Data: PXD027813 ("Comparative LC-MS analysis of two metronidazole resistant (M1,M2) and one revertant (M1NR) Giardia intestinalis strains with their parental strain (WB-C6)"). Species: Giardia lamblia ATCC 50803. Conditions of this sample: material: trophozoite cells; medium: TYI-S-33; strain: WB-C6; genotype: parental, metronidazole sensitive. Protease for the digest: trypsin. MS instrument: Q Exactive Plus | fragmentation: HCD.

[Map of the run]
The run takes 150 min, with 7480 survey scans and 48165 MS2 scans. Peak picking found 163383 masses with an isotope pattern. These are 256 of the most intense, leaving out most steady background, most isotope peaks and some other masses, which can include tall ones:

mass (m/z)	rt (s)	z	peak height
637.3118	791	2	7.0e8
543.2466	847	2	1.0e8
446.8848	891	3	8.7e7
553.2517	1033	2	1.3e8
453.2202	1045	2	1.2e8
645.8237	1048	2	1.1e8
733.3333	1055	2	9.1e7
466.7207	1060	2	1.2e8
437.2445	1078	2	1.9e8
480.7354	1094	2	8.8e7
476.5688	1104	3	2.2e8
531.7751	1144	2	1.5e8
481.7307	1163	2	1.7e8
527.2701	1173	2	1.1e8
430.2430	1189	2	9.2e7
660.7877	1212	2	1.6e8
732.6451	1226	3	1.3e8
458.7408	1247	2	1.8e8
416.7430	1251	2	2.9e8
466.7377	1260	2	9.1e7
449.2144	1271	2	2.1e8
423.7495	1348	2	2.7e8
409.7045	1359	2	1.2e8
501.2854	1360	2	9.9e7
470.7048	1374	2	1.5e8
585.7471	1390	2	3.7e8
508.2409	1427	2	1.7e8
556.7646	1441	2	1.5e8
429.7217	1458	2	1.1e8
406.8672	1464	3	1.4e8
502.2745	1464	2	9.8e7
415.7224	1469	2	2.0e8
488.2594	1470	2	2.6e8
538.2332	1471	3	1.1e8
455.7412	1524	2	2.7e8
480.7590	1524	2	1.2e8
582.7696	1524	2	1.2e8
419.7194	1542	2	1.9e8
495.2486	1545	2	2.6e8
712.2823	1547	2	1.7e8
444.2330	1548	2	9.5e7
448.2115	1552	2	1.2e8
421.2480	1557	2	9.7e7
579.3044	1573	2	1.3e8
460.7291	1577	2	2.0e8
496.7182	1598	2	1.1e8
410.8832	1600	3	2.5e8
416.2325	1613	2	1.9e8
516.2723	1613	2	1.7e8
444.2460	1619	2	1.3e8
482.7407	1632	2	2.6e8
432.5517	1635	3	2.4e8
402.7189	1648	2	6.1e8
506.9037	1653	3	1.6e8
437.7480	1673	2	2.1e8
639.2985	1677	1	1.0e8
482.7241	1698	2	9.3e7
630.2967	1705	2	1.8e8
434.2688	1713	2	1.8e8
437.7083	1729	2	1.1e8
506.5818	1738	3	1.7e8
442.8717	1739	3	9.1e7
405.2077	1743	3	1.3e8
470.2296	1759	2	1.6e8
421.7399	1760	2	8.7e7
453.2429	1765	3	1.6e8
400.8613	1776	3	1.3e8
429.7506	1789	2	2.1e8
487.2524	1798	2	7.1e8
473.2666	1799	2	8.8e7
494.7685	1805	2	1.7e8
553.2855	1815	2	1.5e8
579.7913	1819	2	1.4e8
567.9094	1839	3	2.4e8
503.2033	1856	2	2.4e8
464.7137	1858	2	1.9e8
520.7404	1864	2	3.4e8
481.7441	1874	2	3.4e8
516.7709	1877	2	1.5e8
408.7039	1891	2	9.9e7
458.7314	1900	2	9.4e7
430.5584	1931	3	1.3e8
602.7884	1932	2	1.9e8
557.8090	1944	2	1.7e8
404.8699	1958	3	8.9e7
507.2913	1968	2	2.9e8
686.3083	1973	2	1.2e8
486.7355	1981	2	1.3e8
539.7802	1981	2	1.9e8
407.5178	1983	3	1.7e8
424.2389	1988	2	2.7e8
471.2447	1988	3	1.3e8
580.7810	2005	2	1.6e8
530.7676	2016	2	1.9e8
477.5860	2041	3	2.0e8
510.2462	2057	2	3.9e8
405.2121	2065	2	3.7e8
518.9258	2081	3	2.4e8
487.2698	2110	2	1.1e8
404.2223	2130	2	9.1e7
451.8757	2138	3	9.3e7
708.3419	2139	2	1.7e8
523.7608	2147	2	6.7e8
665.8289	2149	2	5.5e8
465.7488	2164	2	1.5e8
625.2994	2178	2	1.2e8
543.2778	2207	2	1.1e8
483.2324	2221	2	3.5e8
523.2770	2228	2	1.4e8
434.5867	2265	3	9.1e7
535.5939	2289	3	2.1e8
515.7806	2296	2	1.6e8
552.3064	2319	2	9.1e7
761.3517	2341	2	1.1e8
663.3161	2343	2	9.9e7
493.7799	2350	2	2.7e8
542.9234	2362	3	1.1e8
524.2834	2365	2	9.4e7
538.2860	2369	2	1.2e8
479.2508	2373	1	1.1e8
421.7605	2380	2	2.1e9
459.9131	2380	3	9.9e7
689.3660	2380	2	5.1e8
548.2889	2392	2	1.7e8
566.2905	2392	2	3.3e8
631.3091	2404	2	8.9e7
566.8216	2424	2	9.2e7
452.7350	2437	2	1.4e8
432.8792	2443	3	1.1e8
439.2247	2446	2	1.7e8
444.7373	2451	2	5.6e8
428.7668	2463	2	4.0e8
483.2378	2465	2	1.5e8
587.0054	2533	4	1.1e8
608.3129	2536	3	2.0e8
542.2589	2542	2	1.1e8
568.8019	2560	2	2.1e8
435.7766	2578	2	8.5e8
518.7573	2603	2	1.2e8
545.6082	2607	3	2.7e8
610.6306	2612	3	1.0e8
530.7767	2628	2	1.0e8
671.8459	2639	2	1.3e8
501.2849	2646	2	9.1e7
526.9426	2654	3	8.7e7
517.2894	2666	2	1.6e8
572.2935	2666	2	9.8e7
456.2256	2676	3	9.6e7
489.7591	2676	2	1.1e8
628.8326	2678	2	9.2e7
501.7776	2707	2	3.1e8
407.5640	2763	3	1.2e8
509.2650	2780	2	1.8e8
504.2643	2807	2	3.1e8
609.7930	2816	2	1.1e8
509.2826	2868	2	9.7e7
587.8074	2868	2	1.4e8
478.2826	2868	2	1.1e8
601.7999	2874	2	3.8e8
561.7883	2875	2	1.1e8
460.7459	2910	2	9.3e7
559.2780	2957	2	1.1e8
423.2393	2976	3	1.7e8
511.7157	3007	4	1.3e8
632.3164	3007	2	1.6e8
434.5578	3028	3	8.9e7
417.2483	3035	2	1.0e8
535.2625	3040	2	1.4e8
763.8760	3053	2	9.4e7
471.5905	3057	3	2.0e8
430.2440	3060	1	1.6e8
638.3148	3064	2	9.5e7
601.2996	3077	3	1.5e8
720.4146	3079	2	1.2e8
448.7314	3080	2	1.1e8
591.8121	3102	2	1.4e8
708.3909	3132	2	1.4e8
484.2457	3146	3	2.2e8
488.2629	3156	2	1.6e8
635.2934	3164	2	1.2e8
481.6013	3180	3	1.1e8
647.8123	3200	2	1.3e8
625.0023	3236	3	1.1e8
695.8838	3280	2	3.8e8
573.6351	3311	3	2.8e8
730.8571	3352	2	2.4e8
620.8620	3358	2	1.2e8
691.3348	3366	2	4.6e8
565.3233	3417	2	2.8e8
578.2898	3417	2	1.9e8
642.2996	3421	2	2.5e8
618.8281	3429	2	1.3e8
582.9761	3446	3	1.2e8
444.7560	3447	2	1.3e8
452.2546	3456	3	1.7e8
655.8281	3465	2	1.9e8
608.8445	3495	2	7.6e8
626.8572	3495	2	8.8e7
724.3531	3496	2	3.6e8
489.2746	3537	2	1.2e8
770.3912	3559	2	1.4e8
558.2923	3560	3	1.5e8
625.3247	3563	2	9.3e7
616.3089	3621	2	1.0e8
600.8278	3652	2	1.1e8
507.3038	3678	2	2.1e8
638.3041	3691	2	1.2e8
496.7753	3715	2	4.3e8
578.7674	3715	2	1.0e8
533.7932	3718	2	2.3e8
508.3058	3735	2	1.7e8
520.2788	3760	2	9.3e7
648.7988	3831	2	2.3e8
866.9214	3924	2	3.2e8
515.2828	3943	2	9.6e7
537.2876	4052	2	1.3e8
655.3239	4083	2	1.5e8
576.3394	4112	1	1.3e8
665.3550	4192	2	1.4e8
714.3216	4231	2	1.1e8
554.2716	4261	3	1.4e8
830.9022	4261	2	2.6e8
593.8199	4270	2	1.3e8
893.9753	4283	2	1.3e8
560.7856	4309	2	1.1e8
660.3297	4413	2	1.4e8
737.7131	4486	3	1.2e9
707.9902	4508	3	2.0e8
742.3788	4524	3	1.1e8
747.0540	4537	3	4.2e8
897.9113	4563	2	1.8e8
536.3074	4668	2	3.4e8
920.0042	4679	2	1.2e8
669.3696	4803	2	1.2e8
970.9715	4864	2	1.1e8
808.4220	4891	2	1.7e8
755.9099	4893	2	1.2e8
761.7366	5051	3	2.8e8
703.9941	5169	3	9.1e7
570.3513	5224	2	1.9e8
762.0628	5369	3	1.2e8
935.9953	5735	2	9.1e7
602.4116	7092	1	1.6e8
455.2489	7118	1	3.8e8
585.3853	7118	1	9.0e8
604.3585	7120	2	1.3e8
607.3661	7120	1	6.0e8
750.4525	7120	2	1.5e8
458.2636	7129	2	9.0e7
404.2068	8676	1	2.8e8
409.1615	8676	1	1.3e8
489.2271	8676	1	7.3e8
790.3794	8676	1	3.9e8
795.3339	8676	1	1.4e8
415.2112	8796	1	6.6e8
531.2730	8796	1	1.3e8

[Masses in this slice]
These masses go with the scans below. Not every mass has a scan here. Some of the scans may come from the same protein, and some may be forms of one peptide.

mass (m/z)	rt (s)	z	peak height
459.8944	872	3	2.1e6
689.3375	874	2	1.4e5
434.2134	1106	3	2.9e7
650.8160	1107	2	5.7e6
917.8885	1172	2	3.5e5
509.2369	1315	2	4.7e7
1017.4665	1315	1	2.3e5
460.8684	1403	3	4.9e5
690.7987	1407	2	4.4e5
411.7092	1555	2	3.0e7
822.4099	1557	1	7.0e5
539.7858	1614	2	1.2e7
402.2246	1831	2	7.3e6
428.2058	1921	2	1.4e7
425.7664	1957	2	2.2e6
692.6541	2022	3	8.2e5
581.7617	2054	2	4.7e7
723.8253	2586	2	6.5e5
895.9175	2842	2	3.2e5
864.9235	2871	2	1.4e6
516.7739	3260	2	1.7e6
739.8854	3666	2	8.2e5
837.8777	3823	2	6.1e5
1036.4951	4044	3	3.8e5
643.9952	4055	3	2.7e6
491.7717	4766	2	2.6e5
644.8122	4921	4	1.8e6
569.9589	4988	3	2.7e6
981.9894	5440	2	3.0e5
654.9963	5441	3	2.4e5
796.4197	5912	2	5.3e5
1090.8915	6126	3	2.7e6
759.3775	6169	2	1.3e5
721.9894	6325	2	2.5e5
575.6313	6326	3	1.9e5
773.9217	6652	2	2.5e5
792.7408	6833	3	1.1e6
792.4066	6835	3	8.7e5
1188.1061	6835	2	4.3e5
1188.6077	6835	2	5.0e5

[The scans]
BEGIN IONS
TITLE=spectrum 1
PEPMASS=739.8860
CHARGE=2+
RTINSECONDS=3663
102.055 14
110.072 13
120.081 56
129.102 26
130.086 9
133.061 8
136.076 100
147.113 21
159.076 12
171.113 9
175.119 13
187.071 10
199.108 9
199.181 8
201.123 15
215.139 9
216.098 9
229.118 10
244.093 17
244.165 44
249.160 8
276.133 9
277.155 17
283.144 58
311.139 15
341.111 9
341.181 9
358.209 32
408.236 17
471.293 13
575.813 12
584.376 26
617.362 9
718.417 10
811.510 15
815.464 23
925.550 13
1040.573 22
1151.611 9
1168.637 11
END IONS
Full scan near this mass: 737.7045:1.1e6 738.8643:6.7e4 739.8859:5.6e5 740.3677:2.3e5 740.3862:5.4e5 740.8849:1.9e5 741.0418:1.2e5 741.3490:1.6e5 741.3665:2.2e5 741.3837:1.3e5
Top hit: YFQDNAGVIINPK
Probability: 99%
Fragment assignments:
- 136.08: imm. Y
- 283.14: a2+
- 120.08: imm. F
- 244.17: y2+
- 358.21: y3+
- 584.38: y5+
- 129.10: y1-H2O+
- 1040.57: y10+
- 147.11: y1+
- 244.09: int(QD)
- 311.14: b2+
- 811.51: y8+
- 471.29: y4+
- 925.55: y9+
- 575.81: y11-H2O++
- 1168.64: y11+
- 276.13: int(FQ)
- 341.18: y3-NH3+
- 1151.61: y11-NH3+
- 216.10: int(QD-CO)
- 130.09: y1-NH3+

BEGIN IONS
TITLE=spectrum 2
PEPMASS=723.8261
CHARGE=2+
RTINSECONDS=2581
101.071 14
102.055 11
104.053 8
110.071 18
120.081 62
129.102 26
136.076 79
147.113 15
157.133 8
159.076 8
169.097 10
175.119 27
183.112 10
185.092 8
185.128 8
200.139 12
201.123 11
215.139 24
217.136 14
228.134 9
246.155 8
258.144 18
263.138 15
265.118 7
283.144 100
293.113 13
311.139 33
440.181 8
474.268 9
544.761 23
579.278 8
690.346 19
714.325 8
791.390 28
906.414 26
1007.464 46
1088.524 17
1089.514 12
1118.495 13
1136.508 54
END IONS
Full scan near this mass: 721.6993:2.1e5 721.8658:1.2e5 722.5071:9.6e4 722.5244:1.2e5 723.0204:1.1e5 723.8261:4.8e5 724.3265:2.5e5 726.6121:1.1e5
Top hit: FYETDTSEEVAR
Probability: 99%
Fragment assignments:
- 283.14: a2+
- 136.08: imm. Y
- 120.08: imm. F
- 1136.51: y10+
- 1007.46: y9+
- 311.14: b2+
- 791.39: y7+
- 175.12: y1+
- 906.41: y8+
- 690.35: y6+
- 1118.50: y10-H2O+
- 293.11: int(YE)
- 102.06: imm. E
- 474.27: y4+
- 246.16: y2+
- 440.18: b3+
- 265.12: int(YE-CO)

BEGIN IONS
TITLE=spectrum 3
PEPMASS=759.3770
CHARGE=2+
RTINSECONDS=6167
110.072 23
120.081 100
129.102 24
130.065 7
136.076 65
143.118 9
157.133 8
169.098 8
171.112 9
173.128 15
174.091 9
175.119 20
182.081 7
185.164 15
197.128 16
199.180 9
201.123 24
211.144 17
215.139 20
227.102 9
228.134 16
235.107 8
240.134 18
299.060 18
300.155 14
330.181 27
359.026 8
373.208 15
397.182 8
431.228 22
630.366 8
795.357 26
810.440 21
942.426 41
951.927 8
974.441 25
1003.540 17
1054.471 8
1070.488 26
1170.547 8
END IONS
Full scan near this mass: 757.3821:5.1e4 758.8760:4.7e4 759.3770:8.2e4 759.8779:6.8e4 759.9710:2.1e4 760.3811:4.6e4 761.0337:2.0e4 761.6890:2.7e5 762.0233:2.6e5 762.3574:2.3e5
Top hit: ISFVQFFEENTR isolated at M+1
Probability: 90%
Fragment assignments:
- 120.08: imm. F
- 942.43: y7+
- 330.18: b3-H2O+
- 795.36: y6+
- 1070.49: y8+
- 201.12: b2+
- 175.12: y1+
- 173.13: a2+

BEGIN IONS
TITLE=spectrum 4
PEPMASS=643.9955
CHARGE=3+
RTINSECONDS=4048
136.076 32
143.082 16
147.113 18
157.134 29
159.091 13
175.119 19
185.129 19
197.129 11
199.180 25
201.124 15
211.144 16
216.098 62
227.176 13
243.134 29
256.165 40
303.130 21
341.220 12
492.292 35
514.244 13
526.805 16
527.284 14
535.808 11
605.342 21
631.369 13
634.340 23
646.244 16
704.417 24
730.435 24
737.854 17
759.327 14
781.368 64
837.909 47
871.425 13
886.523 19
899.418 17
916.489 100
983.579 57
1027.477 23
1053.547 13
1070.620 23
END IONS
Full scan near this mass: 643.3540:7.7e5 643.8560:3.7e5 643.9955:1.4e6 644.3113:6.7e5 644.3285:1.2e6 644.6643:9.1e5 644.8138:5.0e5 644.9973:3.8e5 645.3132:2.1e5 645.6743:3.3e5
Top hit: AAILSYEEHPDVPAVYR
Probability: 99%
Fragment assignments:
- 916.49: y8+
- 781.37: y13++
- 837.91: y14++
- 256.17: b3+
- 136.08: imm. Y
- 157.13: int(AI-CO)
- 199.18: int(IL-CO)
- 605.34: y5+
- 175.12: y1+
- 185.13: int(AI)
- 737.85: y12++
- 143.08: b2+
- 201.12: int(LS)
- 227.18: int(IL)
- 1053.55: y9+
- 197.13: int(VP)

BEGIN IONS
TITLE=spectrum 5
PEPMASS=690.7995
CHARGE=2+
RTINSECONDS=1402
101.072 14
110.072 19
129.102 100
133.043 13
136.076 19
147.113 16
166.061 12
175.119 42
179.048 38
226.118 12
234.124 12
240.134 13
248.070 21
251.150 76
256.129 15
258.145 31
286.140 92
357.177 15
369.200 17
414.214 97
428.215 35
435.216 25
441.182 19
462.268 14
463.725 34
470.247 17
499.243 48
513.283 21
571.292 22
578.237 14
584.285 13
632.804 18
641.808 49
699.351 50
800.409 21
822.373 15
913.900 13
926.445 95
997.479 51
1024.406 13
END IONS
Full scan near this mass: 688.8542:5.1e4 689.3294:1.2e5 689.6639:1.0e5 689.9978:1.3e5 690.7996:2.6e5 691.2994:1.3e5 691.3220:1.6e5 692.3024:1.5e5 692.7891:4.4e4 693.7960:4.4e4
Top hit: DGLAGS(ph)TGATTGHR
Probability: 95%
Competing matches: DGLAGST(ph)GATTGHR (confidence 5%)
Fragment assignments (best match):
- 926.45: y10-H3PO4+
- 286.14: b3+
- 997.48: y11-H3PO4+
- 699.35: y7+
- 641.81: p-H3PO4++
- 499.24: y11-H3PO4++
- 175.12: y1+
- 463.73: y10-H3PO4++
- 258.15: a3+
- 435.22: y9-H3PO4++
- 571.29: y5+
- 800.41: y8+
- 110.07: imm. H
- 369.20: y3+
- 470.25: y4+
- 357.18: b4+

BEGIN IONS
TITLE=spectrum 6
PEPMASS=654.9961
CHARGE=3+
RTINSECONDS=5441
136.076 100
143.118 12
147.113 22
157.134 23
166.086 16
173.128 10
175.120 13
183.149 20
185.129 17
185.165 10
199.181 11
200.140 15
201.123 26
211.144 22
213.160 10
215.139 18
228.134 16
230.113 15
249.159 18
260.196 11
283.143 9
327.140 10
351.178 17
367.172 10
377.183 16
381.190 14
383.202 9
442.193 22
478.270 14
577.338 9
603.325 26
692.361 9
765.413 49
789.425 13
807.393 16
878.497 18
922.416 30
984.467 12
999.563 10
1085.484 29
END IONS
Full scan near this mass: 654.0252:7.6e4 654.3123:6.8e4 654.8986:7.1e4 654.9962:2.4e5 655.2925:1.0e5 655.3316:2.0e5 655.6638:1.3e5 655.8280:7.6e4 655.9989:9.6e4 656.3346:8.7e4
Top hit: LPLPTQDIYDDDVSMIK
Probability: 99%
Fragment assignments:
- 136.08: imm. Y
- 765.41: b7+
- 922.42: y8+
- 1085.48: y9+
- 147.11: y1+
- 442.19: int(PTQD)
- 211.14: b2+
- 183.15: a2+
- 878.50: b8+
- 807.39: y7+
- 230.11: int(TQ)
- 478.27: y4+
- 260.20: y2+
- 577.34: y5+
- 692.36: y6+

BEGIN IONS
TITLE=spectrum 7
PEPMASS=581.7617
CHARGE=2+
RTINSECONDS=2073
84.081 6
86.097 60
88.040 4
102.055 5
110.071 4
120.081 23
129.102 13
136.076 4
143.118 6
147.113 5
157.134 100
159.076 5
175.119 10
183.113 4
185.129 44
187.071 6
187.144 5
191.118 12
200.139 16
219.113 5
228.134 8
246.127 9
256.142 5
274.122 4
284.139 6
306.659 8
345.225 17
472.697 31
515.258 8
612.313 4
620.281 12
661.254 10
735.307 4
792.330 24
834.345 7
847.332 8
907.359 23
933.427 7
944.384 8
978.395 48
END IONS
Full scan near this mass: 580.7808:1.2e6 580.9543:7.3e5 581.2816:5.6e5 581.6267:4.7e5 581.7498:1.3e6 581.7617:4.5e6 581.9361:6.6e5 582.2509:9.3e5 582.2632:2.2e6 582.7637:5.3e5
Top hit: AIADGDC(cam)DGLR
Probability: 99%
Fragment assignments:
- 157.13: a2+
- 86.10: imm. L/I
- 978.40: y9+
- 185.13: b2+
- 792.33: y7+
- 907.36: y8+
- 345.23: y3+
- 620.28: y5+
- 175.12: y1+
- 187.07: int(AD)
- 159.08: int(AD-CO)
- 88.04: imm. D
- 735.31: y6+

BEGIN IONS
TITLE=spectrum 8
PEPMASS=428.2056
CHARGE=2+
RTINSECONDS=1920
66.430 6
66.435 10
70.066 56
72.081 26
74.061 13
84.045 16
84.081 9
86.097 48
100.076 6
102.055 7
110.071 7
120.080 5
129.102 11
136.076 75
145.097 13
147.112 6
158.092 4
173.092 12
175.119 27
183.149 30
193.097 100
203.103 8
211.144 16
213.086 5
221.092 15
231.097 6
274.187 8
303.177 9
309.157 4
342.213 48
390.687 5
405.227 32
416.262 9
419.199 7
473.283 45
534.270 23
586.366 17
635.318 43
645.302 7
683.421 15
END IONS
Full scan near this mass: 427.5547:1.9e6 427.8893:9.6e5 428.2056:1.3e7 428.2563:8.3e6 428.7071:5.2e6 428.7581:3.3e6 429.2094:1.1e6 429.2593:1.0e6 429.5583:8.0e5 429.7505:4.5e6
Top hit: GYTEMVR
Probability: 99%
Fragment assignments:
- 193.10: a2+
- 136.08: imm. Y
- 635.32: y5+
- 405.23: y3+
- 175.12: y1+
- 72.08: imm. V
- 534.27: y4+
- 84.05: imm. E-H2O
- 221.09: b2+
- 74.06: imm. T
- 203.10: int(TE-CO)
- 274.19: y2+
- 102.06: imm. E
- 419.20: p-H2O++
- 231.10: int(TE)
- 213.09: int(TE-H2O)
- 390.69: y6-H2O++
- 158.09: y1-NH3+
- 309.16: y5-H2O++
Probably co-isolated: ATPLGAVAR/2 at m/z 428.26, with b2+ 173.09, y4+ 416.26, y5+ 473.28, y6+ 586.37, y7+ 683.42

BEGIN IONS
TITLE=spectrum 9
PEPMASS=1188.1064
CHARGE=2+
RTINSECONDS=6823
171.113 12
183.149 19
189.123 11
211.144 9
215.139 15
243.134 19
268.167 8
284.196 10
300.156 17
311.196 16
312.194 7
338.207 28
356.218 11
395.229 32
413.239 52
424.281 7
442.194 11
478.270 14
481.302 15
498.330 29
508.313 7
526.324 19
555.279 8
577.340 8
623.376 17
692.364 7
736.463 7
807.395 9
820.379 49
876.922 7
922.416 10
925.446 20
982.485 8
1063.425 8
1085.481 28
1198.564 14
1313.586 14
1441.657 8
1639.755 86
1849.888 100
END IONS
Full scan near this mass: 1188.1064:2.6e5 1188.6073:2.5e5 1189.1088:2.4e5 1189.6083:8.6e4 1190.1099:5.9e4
Compared with scan 6, the neutral mass is about 412.23 Da heavier. The peaks in common include that scan's y4+, y5+, y6+, y7+, y8+ and y9+. Shifted by that mass: scan 6's b2+ to 623.38 (b6+ here).
Top hit: ELLGLPLPTQDIYDDDVSMIK
Probability: 99%
Fragment assignments:
- 1849.89: y16+
- 1639.76: y14+
- 413.24: b4+
- 820.38: y14++
- 395.23: b4-H2O+
- 498.33: a5+
- 338.21: b3-H2O+
- 1085.48: y9+
- 925.45: y16++
- 183.15: int(LP-CO)
- 243.13: b2+
- 526.32: b5+
- 623.38: b6+
- 215.14: a2+
- 1198.56: y10+
- 1313.59: y11+
- 478.27: y4+
- 171.11: int(LG)
- 442.19: int(PTQD)
- 356.22: b3+
- 922.42: y8+
- 284.20: int(LLG)
- 807.40: y7+
- 211.14: int(LP)
- 577.34: y5+
- 268.17: int(GLP)
- 555.28: int(PTQDI)
- 1441.66: y12+
- 508.31: b5-H2O+
- 312.19: int(LPT)
- 876.92: y15++
- 736.46: b7+
- 692.36: y6+

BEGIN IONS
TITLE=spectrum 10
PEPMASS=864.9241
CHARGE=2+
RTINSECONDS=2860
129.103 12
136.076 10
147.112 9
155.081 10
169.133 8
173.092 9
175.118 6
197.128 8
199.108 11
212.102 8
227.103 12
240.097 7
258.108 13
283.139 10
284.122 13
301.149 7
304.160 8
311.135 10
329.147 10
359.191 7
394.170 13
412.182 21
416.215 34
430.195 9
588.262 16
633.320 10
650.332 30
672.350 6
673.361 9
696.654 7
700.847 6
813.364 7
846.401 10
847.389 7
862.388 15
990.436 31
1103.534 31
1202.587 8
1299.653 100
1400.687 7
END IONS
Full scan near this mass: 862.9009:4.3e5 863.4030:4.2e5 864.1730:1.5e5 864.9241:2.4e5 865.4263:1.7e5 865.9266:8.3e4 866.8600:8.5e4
Top hit: EGAATPVLQNDTVEER
Probability: 99%
Fragment assignments:
- 1299.65: y11+
- 1103.53: y9+
- 990.44: y8+
- 650.33: y11++
- 412.18: b5-H2O+
- 862.39: y7+
- 258.11: b3+
- 199.11: int(TP)
- 311.14: b4-H2O+
- 329.15: b4+
- 155.08: int(AT-H2O)
- 633.32: y5+
- 430.20: b5+
- 173.09: int(AT)
- 197.13: int(PV)
- 169.13: int(PV-CO)
- 1202.59: y10+
- 304.16: y2+
- 1400.69: y12+
- 240.10: b3-H2O+
- 301.15: a4+
- 175.12: y1+
- 700.85: y12++

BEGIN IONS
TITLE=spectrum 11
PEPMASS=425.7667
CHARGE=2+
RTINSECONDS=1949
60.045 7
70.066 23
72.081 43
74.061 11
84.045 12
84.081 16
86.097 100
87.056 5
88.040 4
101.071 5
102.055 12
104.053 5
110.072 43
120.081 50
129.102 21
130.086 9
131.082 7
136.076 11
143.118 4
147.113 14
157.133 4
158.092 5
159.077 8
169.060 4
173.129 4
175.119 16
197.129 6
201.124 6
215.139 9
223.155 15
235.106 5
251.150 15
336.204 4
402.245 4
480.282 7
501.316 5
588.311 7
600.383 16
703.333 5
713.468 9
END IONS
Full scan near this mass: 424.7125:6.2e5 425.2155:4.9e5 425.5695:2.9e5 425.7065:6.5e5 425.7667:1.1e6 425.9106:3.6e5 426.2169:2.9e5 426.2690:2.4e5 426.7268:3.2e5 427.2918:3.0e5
Top hit: no peptide assigned

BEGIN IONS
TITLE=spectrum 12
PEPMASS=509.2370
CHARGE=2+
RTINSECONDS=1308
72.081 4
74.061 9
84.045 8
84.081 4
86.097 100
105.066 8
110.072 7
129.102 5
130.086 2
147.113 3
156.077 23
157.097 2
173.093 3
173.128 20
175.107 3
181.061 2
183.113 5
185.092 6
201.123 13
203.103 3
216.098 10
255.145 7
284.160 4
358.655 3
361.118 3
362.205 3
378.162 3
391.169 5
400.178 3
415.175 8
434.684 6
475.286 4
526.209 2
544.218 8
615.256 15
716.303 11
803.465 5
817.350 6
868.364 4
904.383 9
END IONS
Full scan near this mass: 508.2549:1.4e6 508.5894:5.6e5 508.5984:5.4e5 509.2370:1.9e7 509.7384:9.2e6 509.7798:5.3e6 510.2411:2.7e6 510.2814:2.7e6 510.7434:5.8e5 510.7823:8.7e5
Top hit: ISTTAEC(cam)VH
Probability: 99%
Fragment assignments:
- 86.10: imm. L/I
- 156.08: y1+
- 173.13: a2+
- 615.26: y5+
- 201.12: b2+
- 716.30: y6+
- 74.06: imm. T
- 904.38: y8+
- 84.05: imm. E-H2O
- 544.22: y4+
- 415.18: y3+
- 110.07: imm. H
- 255.15: y2+
- 817.35: y7+
- 185.09: int(TT-H2O)
- 183.11: b2-H2O+
- 284.16: b3-H2O+
- 72.08: imm. V
- 358.66: y6++
- 400.18: y7-H2O++
- 203.10: int(TT)
- 173.09: int(TA)
- 175.11: int(TT-CO)
- 361.12: int(AEC(cam))
- 526.21: y4-H2O+

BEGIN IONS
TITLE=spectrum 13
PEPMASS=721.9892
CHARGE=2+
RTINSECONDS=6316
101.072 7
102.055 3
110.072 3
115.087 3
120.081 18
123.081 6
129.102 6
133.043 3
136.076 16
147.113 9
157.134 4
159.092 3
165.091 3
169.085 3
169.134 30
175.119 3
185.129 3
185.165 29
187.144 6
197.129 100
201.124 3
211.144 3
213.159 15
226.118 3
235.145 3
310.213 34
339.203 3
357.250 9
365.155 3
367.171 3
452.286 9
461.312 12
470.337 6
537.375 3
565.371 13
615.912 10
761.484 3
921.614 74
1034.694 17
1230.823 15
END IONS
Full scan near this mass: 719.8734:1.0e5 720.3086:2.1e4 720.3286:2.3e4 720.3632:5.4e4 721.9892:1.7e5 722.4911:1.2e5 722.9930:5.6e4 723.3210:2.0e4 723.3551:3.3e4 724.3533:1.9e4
Top hit: IVPVIPQLILPIK
Probability: 99%
Fragment assignments:
- 197.13: int(VP)
- 921.61: y8+
- 310.21: b3+
- 169.13: int(VP-CO)
- 185.17: a2+
- 1034.69: y9+
- 1230.82: y11+
- 213.16: b2+
- 565.37: int(PQLIL)
- 461.31: y8++
- 615.91: y11++
- 452.29: int(IPQL)
- 147.11: y1+
- 357.25: y3+
- 101.07: imm. Q
- 470.34: y4+
- 129.10: y1-H2O+
- 226.12: int(PQ)
- 339.20: int(IPQ)
- 211.14: int(IP)

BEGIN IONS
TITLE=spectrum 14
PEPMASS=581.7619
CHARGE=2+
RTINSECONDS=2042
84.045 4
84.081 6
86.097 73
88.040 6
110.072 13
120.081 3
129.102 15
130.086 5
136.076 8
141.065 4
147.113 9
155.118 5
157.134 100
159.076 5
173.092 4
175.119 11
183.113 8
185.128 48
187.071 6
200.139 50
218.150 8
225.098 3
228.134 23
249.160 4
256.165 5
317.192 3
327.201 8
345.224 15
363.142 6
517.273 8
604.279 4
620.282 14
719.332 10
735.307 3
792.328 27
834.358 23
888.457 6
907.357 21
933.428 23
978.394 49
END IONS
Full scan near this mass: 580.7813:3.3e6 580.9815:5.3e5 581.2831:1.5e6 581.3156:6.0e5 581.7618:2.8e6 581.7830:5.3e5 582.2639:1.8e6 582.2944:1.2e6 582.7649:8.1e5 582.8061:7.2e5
Same precursor as scan 7. Shared peaks include scan 7's b2+, y1+, y3+, y5+, y6+, y7+, y8+ and y9+.
Top hit: AIADGDC(cam)DGLR
Probability: 99%
Fragment assignments:
- 157.13: a2+
- 86.10: imm. L/I
- 978.39: y9+
- 185.13: b2+
- 792.33: y7+
- 907.36: y8+
- 345.22: y3+
- 620.28: y5+
- 175.12: y1+
- 88.04: imm. D
- 187.07: int(AD)
- 256.17: b3+
- 159.08: int(AD-CO)
- 735.31: y6+
Probably co-isolated: NLVDSDAEAAR/2 at m/z 580.78, with b2+ 228.13, y3+ 317.19, b3+ 327.20, y5+ 517.27, y7+ 719.33, y8+ 834.36, y9+ 933.43

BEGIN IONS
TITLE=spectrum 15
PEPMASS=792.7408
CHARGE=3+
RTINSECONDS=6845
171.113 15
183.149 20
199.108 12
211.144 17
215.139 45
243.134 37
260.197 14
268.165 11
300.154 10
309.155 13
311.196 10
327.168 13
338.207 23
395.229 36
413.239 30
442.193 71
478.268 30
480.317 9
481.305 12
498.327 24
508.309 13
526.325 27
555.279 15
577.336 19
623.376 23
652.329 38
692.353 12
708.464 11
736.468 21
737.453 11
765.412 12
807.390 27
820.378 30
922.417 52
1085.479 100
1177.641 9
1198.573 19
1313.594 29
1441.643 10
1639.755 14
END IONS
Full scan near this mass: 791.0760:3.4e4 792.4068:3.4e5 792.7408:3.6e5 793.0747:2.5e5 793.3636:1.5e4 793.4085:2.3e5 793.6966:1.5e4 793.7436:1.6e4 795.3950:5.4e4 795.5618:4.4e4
Top hit: ELLGLPLPTQDIYDDDVSMIK isolated at M+1
Probability: 99%
Fragment assignments:
- 1085.48: y9+
- 442.19: int(PTQD)
- 922.42: y8+
- 215.14: a2+
- 652.33: int(PLPTQD)
- 243.13: b2+
- 395.23: b4-H2O+
- 478.27: y4+
- 413.24: b4+
- 820.38: y14++
- 1313.59: y11+
- 526.33: b5+
- 807.39: y7+
- 498.33: a5+
- 338.21: b3-H2O+
- 623.38: b6+
- 736.47: b7+
- 183.15: int(LP-CO)
- 577.34: y5+
- 1198.57: y10+
- 211.14: int(LP)
- 555.28: int(PTQDI)
- 171.11: int(LG)
- 260.20: y2+
- 1639.76: y14+
- 309.16: int(PTQ-H2O)
- 508.31: b5-H2O+
- 327.17: int(PTQ)
- 199.11: int(PT)
- 268.17: int(GLP)
- 708.46: a7+
- 1441.64: y12+
- 1177.64: b11+

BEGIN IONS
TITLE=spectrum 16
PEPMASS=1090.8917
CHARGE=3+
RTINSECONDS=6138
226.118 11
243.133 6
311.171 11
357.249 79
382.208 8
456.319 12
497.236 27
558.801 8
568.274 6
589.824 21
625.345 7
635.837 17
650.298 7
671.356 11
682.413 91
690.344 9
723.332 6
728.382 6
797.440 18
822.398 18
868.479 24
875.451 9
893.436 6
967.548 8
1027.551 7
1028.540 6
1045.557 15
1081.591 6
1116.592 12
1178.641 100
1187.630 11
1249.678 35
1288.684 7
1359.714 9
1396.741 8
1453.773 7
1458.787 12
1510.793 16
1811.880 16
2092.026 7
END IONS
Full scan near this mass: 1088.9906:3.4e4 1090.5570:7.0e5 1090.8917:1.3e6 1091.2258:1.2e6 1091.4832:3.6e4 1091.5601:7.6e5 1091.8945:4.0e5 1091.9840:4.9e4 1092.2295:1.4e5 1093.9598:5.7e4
Top hit: no reliable match

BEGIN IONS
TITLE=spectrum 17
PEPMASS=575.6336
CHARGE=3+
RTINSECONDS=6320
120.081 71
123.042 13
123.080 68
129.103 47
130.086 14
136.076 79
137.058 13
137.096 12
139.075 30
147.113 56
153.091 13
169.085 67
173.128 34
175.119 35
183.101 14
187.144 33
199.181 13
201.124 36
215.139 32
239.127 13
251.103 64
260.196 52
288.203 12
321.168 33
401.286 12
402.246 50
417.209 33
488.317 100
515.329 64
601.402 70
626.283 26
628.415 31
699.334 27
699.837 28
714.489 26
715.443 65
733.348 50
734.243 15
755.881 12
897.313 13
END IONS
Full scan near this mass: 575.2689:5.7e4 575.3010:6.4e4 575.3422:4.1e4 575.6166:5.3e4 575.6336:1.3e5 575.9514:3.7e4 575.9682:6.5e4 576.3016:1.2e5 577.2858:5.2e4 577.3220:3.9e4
Top hit: DYQTQTGTDLLSLLR isolated at M+1
Probability: 90%
Fragment assignments:
- 488.32: y4+
- 136.08: imm. Y
- 601.40: y5+
- 251.10: a2+
- 175.12: y1+
- 714.49: y6+
- 401.29: y3+
- 288.20: y2+

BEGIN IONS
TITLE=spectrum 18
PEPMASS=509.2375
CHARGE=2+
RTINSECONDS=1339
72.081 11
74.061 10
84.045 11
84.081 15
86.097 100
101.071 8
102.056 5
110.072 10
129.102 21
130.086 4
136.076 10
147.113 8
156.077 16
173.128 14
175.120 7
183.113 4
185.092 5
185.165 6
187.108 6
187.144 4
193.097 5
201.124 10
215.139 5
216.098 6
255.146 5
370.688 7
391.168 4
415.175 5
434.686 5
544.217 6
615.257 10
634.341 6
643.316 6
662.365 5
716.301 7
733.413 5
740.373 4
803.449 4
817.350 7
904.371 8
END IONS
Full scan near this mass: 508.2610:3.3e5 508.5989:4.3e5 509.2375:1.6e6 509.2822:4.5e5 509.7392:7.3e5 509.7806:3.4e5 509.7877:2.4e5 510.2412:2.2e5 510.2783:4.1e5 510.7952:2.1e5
The same precursor as scan 12. The peaks in common include scan 12's y1+, y2+, y3+, y4+, y5+, y6+, y7+ and y8+.
Top hit: ISTTAEC(cam)VH
Probability: 99%
Fragment assignments:
- 86.10: imm. L/I
- 156.08: y1+
- 173.13: a2+
- 72.08: imm. V
- 84.05: imm. E-H2O
- 74.06: imm. T
- 110.07: imm. H
- 201.12: b2+
- 615.26: y5+
- 904.37: y8+
- 716.30: y6+
- 817.35: y7+
- 544.22: y4+
- 415.18: y3+
- 255.15: y2+
- 102.06: imm. E
- 183.11: b2-H2O+

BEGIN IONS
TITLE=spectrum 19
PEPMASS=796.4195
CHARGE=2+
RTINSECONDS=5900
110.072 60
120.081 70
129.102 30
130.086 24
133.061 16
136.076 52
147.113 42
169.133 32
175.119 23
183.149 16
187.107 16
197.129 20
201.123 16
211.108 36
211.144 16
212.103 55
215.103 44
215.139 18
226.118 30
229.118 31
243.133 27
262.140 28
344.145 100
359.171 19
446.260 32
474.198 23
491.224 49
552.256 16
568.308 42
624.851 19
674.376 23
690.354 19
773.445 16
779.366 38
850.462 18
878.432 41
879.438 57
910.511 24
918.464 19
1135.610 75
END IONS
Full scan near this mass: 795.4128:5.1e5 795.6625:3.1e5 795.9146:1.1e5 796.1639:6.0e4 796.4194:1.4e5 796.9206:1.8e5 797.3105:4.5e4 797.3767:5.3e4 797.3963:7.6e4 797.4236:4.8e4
Top hit: (ac)-SVDLPQHVLDALDK
Probability: 99%
Fragment assignments:
- 344.15: b3+
- 1135.61: y10+
- 110.07: imm. H
- 215.10: int(VD)
- 147.11: y1+
- 568.31: y10++
- 211.11: b2-H2O+
- 446.26: y4+
- 229.12: b2+
- 226.12: int(PQ)
- 129.10: y1-H2O+
- 262.14: y2+
- 130.09: y1-NH3+
- 674.38: y6+
- 690.35: int(PQHVLD)
- 624.85: y11++
- 918.46: b8+
- 183.15: int(LP-CO)
- 187.11: int(VD-CO)
- 211.14: int(LP)
- 773.45: y7+
- 201.12: a2+

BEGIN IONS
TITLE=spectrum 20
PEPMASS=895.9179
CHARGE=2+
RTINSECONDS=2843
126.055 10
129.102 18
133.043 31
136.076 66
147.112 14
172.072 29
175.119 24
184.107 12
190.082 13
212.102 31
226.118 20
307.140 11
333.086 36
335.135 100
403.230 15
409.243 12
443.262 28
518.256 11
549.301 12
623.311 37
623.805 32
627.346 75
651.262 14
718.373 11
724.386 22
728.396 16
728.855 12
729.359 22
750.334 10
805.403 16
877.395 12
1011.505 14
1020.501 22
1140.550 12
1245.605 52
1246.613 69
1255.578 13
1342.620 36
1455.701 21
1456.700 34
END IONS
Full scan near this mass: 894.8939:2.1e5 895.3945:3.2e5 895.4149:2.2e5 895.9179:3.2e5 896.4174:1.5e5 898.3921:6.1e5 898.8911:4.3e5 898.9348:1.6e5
Top hit: NGYLSDEDPATPSPQAK isolated at M+1
Probability: 99%
Fragment assignments:
- 335.14: b3+
- 627.35: y6+
- 136.08: imm. Y
- 1342.62: y13+
- 1456.70: y14+ isotope
- 172.07: b2+
- 443.26: y4+
- 1455.70: y14+
- 226.12: int(PQ)
- 129.10: y1-H2O+
- 728.40: y7+
- 147.11: y1+
- 1011.51: y10+
- 1255.58: y12+
- 1140.55: y11+
- 307.14: a3+

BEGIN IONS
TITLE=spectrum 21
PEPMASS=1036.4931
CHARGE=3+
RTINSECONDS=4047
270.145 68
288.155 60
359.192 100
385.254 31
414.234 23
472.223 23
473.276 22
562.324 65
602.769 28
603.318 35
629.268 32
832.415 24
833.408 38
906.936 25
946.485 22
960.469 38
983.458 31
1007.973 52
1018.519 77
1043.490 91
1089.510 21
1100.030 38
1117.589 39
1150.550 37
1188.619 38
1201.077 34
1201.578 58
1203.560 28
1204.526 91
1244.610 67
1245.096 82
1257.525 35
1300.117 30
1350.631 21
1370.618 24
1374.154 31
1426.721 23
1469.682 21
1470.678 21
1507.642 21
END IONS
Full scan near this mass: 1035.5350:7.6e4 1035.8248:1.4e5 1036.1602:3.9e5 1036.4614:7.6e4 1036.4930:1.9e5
Top hit: SSLAMQSTTLASDGDVDTHAVGAEANTGTLGK isolated at M+2
Probability: 90%
Fragment assignments:
- 359.19: b4+
- 1043.49: y22++
- 1018.52: y11+
- 270.15: b3-H2O+
- 1244.61: y26++
- 288.16: b3+
- 1201.58: y25++ isotope
- 1007.97: y21++
- 1117.59: y12+
- 1100.03: y23++
- 1188.62: y13+
- 1150.55: y24++
- 1201.08: y25++
- 1374.15: y28++
- 1300.12: y27-NH3++
- 906.94: y19++
- 472.22: b5-H2O+
- 1426.72: y15+
- 1350.63: b14+

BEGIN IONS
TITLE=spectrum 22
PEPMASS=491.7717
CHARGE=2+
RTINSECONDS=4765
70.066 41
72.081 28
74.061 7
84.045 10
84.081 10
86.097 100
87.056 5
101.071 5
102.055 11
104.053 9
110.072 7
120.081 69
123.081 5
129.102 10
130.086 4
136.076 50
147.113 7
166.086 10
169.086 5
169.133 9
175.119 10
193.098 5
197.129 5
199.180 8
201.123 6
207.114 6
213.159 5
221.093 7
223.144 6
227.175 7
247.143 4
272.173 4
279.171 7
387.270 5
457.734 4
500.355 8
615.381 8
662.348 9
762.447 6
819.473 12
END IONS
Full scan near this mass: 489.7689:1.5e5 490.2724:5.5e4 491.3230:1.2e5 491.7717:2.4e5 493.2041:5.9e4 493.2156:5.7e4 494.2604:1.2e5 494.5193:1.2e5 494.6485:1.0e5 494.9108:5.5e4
Top hit: YGFDILVR
Probability: 99%
Fragment assignments:
- 86.10: imm. L/I
- 120.08: imm. F
- 136.08: imm. Y
- 72.08: imm. V
- 819.47: y7+
- 175.12: y1+
- 615.38: y5+
- 199.18: int(IL-CO)
- 500.36: y4+
- 227.18: int(IL)
- 221.09: b2+
- 762.45: y6+
- 213.16: int(LV)
- 387.27: y3+
- 193.10: a2+

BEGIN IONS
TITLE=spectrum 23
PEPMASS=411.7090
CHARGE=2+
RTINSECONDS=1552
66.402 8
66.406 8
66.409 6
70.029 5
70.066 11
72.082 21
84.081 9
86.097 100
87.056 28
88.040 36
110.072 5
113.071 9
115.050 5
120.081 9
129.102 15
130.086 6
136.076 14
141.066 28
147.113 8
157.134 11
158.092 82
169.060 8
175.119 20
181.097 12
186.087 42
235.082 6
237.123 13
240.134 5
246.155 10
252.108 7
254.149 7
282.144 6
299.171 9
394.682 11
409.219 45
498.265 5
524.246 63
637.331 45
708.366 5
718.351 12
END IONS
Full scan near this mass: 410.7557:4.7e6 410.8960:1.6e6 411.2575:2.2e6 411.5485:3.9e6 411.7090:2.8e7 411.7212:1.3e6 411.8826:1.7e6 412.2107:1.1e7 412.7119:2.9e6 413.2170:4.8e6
Top hit: NAIDYAR
Probability: 99%
Fragment assignments:
- 86.10: imm. L/I
- 158.09: a2+
- 524.25: y4+
- 409.22: y3+
- 637.33: y5+
- 186.09: b2+
- 88.04: imm. D
- 87.06: a1+
- 175.12: y1+
- 136.08: imm. Y
- 246.16: y2+
- 299.17: b3+
- 169.06: b2-NH3+
- 282.14: b3-NH3+
- 708.37: y6+

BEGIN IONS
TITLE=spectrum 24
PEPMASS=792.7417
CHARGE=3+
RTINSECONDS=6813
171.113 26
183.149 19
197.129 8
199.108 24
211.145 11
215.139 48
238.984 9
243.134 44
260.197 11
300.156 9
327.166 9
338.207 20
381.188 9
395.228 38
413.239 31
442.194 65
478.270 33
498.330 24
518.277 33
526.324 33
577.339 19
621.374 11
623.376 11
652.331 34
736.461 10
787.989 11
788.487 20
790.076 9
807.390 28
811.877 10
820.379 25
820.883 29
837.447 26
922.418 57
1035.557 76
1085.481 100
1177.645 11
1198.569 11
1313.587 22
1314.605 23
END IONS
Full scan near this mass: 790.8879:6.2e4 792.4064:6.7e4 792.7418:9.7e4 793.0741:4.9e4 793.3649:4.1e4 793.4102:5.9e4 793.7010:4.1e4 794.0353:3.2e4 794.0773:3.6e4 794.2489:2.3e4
Top hit: ELLGLPLPTQDIYDDDVSMIK isolated at M+1
Probability: 99%
Fragment assignments:
- 1085.48: y9+
- 442.19: int(PTQD)
- 922.42: y8+
- 215.14: a2+
- 243.13: b2+
- 395.23: b4-H2O+
- 652.33: int(PLPTQD)
- 478.27: y4+
- 526.32: b5+
- 413.24: b4+
- 820.88: y14++ isotope
- 807.39: y7+
- 171.11: int(LG)
- 820.38: y14++
- 199.11: int(PT)
- 498.33: a5+
- 1313.59: y11+
- 338.21: b3-H2O+
- 183.15: int(LP-CO)
- 577.34: y5+
- 623.38: b6+
- 260.20: y2+
- 211.15: int(LP)
- 1177.65: b11+
- 1198.57: y10+
- 736.46: b7+
- 327.17: int(PTQ)

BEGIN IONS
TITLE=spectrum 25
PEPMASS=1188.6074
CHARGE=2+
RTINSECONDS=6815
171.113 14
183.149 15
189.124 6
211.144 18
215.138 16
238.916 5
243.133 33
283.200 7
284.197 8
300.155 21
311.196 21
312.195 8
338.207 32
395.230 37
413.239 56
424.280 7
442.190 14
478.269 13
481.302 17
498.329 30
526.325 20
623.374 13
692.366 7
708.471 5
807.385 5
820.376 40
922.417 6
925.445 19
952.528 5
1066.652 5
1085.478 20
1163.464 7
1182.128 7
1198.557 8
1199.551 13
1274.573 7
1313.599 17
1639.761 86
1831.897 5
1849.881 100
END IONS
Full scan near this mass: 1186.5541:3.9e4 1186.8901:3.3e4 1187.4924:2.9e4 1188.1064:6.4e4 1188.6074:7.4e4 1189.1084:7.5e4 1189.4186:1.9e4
Top hit: ELLGLPLPTQDIYDDDVSMIK isolated at M+1
Probability: 99%
Fragment assignments:
- 1849.88: y16+
- 1639.76: y14+
- 413.24: b4+
- 820.38: y14++
- 395.23: b4-H2O+
- 243.13: b2+
- 338.21: b3-H2O+
- 498.33: a5+
- 1085.48: y9+
- 526.33: b5+
- 925.45: y16++
- 211.14: int(LP)
- 1313.60: y11+
- 215.14: a2+
- 183.15: int(LP-CO)
- 171.11: int(LG)
- 442.19: int(PTQD)
- 623.37: b6+
- 478.27: y4+
- 1199.55: y10+ isotope
- 1198.56: y10+
- 284.20: int(LLG)
- 692.37: y6+
- 922.42: y8+
- 807.39: y7+

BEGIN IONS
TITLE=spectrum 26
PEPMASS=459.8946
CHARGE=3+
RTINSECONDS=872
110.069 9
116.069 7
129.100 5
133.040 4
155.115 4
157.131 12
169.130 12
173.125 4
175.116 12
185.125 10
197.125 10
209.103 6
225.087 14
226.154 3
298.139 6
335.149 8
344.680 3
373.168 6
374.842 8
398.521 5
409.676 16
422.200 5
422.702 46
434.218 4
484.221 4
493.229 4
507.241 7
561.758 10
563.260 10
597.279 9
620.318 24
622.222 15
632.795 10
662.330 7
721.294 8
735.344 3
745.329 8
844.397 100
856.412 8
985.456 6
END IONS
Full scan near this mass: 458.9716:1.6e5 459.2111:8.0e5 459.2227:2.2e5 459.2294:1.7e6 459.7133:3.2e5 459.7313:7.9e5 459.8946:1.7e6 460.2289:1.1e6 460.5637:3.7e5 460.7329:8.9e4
Top hit: LAAHEGHVEC(cam)VR
Probability: 99%
Fragment assignments:
- 175.12: y1+
- 157.13: a2+
- 563.26: y4+
- 632.80: y11++
- 185.13: b2+
- 561.76: y9++
- 110.07: imm. H
- 597.28: y10++
- 374.84: y9+++
- 856.41: y7+
- 662.33: y5+
- 985.46: y8+
- 398.52: y10+++
- 422.20: y11+++
- 434.22: y3+
- 493.23: y8++
- 484.22: y8-H2O++

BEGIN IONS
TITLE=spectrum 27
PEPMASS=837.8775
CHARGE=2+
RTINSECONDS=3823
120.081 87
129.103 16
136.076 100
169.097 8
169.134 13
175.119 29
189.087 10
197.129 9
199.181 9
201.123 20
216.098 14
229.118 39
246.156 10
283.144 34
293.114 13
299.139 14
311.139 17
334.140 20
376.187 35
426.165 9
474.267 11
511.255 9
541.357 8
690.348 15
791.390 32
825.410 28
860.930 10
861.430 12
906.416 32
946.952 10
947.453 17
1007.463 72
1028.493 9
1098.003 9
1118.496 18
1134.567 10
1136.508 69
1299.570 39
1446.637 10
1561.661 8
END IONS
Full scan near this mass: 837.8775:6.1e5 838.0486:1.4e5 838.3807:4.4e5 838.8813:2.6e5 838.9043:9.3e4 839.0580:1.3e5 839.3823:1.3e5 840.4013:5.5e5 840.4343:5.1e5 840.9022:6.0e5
Against scan 2, the neutral mass is about 228.10 Da heavier. Recurring here: that scan's y1+, y2+, y4+, y6+, y7+, y8+, y9+ and y10+.
Top hit: IDFYETDTSEEVAR
Probability: 99%
Fragment assignments:
- 136.08: imm. Y
- 120.08: imm. F
- 1007.46: y9+
- 1136.51: y10+
- 1299.57: y11+
- 229.12: b2+
- 376.19: b3+
- 283.14: int(FY-CO)
- 906.42: y8+
- 791.39: y7+
- 175.12: y1+
- 201.12: a2+
- 1118.50: y10-H2O+
- 311.14: int(FY)
- 690.35: y6+
- 293.11: int(YE)
- 474.27: y4+
- 1446.64: y12+
- 246.16: y2+
- 189.09: int(TS)
- 426.17: int(DFY)
- 1561.66: y13+

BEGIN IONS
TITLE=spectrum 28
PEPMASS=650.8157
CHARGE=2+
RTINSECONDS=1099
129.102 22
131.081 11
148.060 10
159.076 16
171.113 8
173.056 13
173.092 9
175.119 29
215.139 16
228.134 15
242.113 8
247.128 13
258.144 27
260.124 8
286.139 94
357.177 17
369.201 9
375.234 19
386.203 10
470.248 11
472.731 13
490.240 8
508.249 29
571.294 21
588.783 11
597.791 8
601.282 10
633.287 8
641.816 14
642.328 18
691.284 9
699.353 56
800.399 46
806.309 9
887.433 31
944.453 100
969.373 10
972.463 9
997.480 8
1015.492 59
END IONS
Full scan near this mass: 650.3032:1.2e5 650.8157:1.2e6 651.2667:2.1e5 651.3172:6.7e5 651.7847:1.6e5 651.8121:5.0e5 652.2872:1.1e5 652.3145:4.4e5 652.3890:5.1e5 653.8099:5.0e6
Compared with scan 5, the neutral mass is about 79.97 Da lighter. Recurring here: that scan's b3+, b4+, y1+, y3+, y4+, y5+, y7+ and y8+.
Top hit: DGLAGSTGATTGHR
Probability: 99%
Fragment assignments:
- 944.45: y10+
- 286.14: b3+
- 1015.49: y11+
- 699.35: y7+
- 800.40: y8+
- 887.43: y9+
- 508.25: y11++
- 175.12: y1+
- 258.14: a3+
- 571.29: y5+
- 642.33: y6+
- 357.18: b4+
- 159.08: int(TG)
- 641.82: p-H2O++
- 472.73: y10++
- 173.06: b2+
- 131.08: int(TG-CO)
- 470.25: y4+
- 369.20: y3+
- 173.09: int(AT)
- 260.12: int(TTG)
- 171.11: int(GL)
- 242.11: int(TTG-H2O)
- 997.48: y11-H2O+

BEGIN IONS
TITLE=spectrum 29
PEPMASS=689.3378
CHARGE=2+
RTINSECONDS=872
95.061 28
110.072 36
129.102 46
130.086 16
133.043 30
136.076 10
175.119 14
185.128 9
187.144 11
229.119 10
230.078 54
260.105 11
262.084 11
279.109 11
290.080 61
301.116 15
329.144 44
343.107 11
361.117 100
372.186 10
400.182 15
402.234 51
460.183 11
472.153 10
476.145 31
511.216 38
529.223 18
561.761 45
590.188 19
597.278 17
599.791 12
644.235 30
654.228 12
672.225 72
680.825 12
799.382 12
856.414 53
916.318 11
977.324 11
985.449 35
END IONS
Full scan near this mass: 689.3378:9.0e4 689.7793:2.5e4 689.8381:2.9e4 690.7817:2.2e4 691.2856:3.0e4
Same neutral mass as scan 26, in a different charge state and at about the same time. Recurring here: scan 26's b2+, y1+, y7+, y8+, y9++ and y10++.
Top hit: LAAHEGHVEC(cam)VR
Probability: 99%
Fragment assignments:
- 856.41: y7+
- 561.76: y9++
- 110.07: imm. H
- 985.45: y8+
- 133.04: imm. C(cam)
- 597.28: y10++
- 175.12: y1+
- 799.38: y6+
- 680.83: p-NH3++
- 185.13: b2+

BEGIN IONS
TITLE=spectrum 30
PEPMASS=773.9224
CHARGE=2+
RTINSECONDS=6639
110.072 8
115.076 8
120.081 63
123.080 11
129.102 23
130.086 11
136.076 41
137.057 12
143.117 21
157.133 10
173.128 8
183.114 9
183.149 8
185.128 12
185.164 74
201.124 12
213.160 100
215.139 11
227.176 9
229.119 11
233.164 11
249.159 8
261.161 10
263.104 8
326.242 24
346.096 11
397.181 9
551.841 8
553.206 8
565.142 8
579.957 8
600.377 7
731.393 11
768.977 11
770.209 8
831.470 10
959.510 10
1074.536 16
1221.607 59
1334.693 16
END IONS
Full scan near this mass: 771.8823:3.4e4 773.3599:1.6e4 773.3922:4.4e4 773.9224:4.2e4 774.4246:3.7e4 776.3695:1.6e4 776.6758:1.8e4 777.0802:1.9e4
Top hit: VLIFDEVDNLLEK
Probability: 90%
Fragment assignments:
- 213.16: b2+
- 185.16: a2+
- 120.08: imm. F
- 1221.61: y10+
- 326.24: b3+
- 129.10: y1-H2O+
- 1074.54: y9+
- 1334.69: y11+
- 201.12: int(EV-CO)
- 731.39: y6+
- 229.12: int(EV)
- 233.16: int(IF-CO)
- 130.09: y1-NH3+
- 261.16: int(IF)
- 959.51: y8+
- 227.18: int(LI)
- 263.10: int(FD)

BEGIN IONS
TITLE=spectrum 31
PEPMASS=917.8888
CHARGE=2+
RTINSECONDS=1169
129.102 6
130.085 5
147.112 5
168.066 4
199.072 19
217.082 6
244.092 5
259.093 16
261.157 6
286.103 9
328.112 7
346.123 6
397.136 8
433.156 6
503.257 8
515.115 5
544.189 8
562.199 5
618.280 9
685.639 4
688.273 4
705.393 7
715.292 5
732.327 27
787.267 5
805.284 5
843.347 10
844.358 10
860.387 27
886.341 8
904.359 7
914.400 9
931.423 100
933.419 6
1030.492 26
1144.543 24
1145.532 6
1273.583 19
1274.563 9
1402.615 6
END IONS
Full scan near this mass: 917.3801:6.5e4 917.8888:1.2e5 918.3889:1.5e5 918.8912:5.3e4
Top hit: ESSEEENVAQNDNQNK
Probability: 99%
Fragment assignments:
- 931.42: y8+
- 860.39: y7+
- 732.33: y6+
- 1030.49: y9+
- 1144.54: y10+
- 1273.58: y11+
- 199.07: b2-H2O+
- 259.09: int(EE)
- 844.36: y15-H2O++
- 843.35: y7-NH3+
- 914.40: y8-NH3+
- 286.10: b3-H2O+
- 618.28: y5+
- 886.34: b8-H2O+
- 544.19: b5-H2O+
- 503.26: y4+
- 904.36: b8+
- 328.11: int(SEE-H2O)
- 346.12: int(SEE)
- 129.10: y1-H2O+
- 261.16: y2+
- 217.08: b2+
- 433.16: b4+
- 1402.62: y12+
- 715.29: y6-NH3+
- 787.27: b7-H2O+
- 244.09: int(EN)
- 147.11: y1+
- 130.09: y1-NH3+
- 805.28: b7+
- 562.20: b5+

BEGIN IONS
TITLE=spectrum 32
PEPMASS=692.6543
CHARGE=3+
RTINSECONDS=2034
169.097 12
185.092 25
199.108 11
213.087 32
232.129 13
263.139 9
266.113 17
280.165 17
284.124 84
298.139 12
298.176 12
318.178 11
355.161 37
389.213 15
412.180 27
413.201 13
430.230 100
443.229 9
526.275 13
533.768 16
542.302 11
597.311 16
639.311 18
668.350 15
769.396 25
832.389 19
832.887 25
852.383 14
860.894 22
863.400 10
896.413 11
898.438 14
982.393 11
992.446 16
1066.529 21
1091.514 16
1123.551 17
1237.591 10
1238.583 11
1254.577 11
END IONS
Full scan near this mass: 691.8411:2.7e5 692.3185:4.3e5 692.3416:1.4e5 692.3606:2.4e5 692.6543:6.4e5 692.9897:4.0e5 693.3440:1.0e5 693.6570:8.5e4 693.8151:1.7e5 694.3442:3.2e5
Top hit: DPAAGPEAENGPAETAAHAGNK isolated at M+1
Probability: 99%
Fragment assignments:
- 284.12: b3+
- 355.16: b4+
- 213.09: b2+
- 412.18: b5+
- 185.09: a2+
- 769.40: y8+
- 832.89: y17++ isotope
- 860.89: y18++
- 1066.53: y11+
- 832.39: y17++
- 1123.55: y12+
- 266.11: b3-H2O+
- 533.77: y11++
- 597.31: y6+
- 389.21: y4+
- 668.35: y7+
- 898.44: y9+
- 852.38: y18-NH3++
- 526.28: y5+
- 169.10: int(PA)
- 298.14: int(PEA)
- 1238.58: y13+ isotope
- 896.41: y19++
- 318.18: y3+
- 1237.59: y13+

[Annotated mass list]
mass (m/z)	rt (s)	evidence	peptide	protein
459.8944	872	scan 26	LAAHEGHVEC(cam)VR	Ankyrin repeat protein 3 (A8B9H1)
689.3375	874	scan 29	LAAHEGHVEC(cam)VR	Ankyrin repeat protein 3 (A8B9H1)
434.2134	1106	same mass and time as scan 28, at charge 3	DGLAGSTGATTGHR	Ankyrin repeat protein 3 (A8B9H1)
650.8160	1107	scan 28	DGLAGSTGATTGHR	Ankyrin repeat protein 3 (A8B9H1)
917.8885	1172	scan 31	ESSEEENVAQNDNQNK	Uncharacterized protein (A8BLE7)
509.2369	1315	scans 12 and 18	ISTTAEC(cam)VH	Ribosomal protein L23 (A8BS37)
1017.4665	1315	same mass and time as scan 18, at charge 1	ISTTAEC(cam)VH	Ribosomal protein L23 (A8BS37)
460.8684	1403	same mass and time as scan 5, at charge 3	DGLAGS(ph)TGATTGHR (site uncertain)	Ankyrin repeat protein 3 (A8B9H1)
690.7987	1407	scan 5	DGLAGS(ph)TGATTGHR (site uncertain)	Ankyrin repeat protein 3 (A8B9H1)
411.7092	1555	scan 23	NAIDYAR	Ankyrin repeat protein 3 (A8B9H1)
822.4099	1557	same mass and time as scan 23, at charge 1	NAIDYAR	Ankyrin repeat protein 3 (A8B9H1)
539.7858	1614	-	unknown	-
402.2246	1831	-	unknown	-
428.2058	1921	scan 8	GYTEMVR	Ankyrin repeat protein 3 (A8B9H1)
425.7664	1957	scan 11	unknown	-
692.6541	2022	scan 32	DPAAGPEAENGPAETAAHAGNK isolated at M+1	Alpha-19 giardin (E2RTW5)
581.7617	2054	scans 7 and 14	AIADGDC(cam)DGLR	Ankyrin repeat protein 3 (A8B9H1)
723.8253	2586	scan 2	FYETDTSEEVAR	Uncharacterized protein (D3KGS3)
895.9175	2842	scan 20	NGYLSDEDPATPSPQAK isolated at M+1	Uncharacterized protein (D3KGS3)
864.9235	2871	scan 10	EGAATPVLQNDTVEER	Alpha-19 giardin (E2RTW5)
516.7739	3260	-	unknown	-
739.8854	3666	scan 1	YFQDNAGVIINPK	Ribosomal protein L23 (A8BS37)
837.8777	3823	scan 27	IDFYETDTSEEVAR	Uncharacterized protein (D3KGS3)
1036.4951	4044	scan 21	SSLAMQSTTLASDGDVDTHAVGAEANTGTLGK isolated at M+2	Alpha-19 giardin (E2RTW5)
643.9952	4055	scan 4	AAILSYEEHPDVPAVYR	Alpha-19 giardin (E2RTW5)
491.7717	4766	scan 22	YGFDILVR	Serine/threonine-protein phosphatase (A8BSX2)
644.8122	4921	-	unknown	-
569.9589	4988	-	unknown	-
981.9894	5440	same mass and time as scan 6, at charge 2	LPLPTQDIYDDDVSMIK	Ankyrin repeat protein 3 (A8B9H1)
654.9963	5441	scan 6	LPLPTQDIYDDDVSMIK	Ankyrin repeat protein 3 (A8B9H1)
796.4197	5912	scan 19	(ac)-SVDLPQHVLDALDK	Uncharacterized protein (A8BLE7)
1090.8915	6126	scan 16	unknown	-
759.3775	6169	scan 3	ISFVQFFEENTR isolated at M+1	Serine/threonine-protein phosphatase (A8BSX2)
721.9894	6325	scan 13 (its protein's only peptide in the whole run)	IVPVIPQLILPIK	Parkin-co-regulated protein (E2RU49) (rests on one peptide)
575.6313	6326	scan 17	DYQTQTGTDLLSLLR isolated at M+1	Alpha-19 giardin (E2RTW5)
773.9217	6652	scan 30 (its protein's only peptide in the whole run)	VLIFDEVDNLLEK	ATP-dependent RNA helicase (A0A644FAV0) (rests on one peptide)
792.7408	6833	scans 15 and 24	ELLGLPLPTQDIYDDDVSMIK isolated at M+1	Ankyrin repeat protein 3 (A8B9H1)
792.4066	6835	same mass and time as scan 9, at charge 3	ELLGLPLPTQDIYDDDVSMIK	Ankyrin repeat protein 3 (A8B9H1)
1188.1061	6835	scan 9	ELLGLPLPTQDIYDDDVSMIK	Ankyrin repeat protein 3 (A8B9H1)
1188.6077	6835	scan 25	ELLGLPLPTQDIYDDDVSMIK isolated at M+1	Ankyrin repeat protein 3 (A8B9H1)

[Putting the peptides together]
- Scans 1, 12 and 18: 2 peptides of Ribosomal protein L23 (GL50803_0010091, A8BS37). These scans cover residues 99-111 and 134-142 of its 142 residues.
- Scans 2, 20 and 27: 3 peptides of Uncharacterized protein (GL50803_009612, D3KGS3). These scans cover residues 339-355 and 381-394 of its 423 residues.
- Scans 3 and 22: 2 peptides of Serine/threonine-protein phosphatase (GL50803_0014545, A8BSX2). These scans cover residues 261-268 and 315-326 of its 328 residues.
- Scans 4, 10, 17, 21 and 32: 5 peptides of Alpha-19 giardin (GL50803_004026, E2RTW5). These scans cover residues 75-89, 186-217, 319-335, 369-390 and 408-423 of its 438 residues.
- Scans 5, 6, 7, 8, 9, 14, 15, 23, 24, 25, 26, 28 and 29: 7 peptides of Ankyrin repeat protein 3 (GL50803_0012139, A8B9H1). These scans cover residues 461-492, 518-531, 572-578, 635-646 and 662-668 of its 681 residues.
- Scans 19 and 31: 2 peptides of Uncharacterized protein (GL50803_0014117, A8BLE7). These scans cover residues 2-15 and 410-425 of its 722 residues.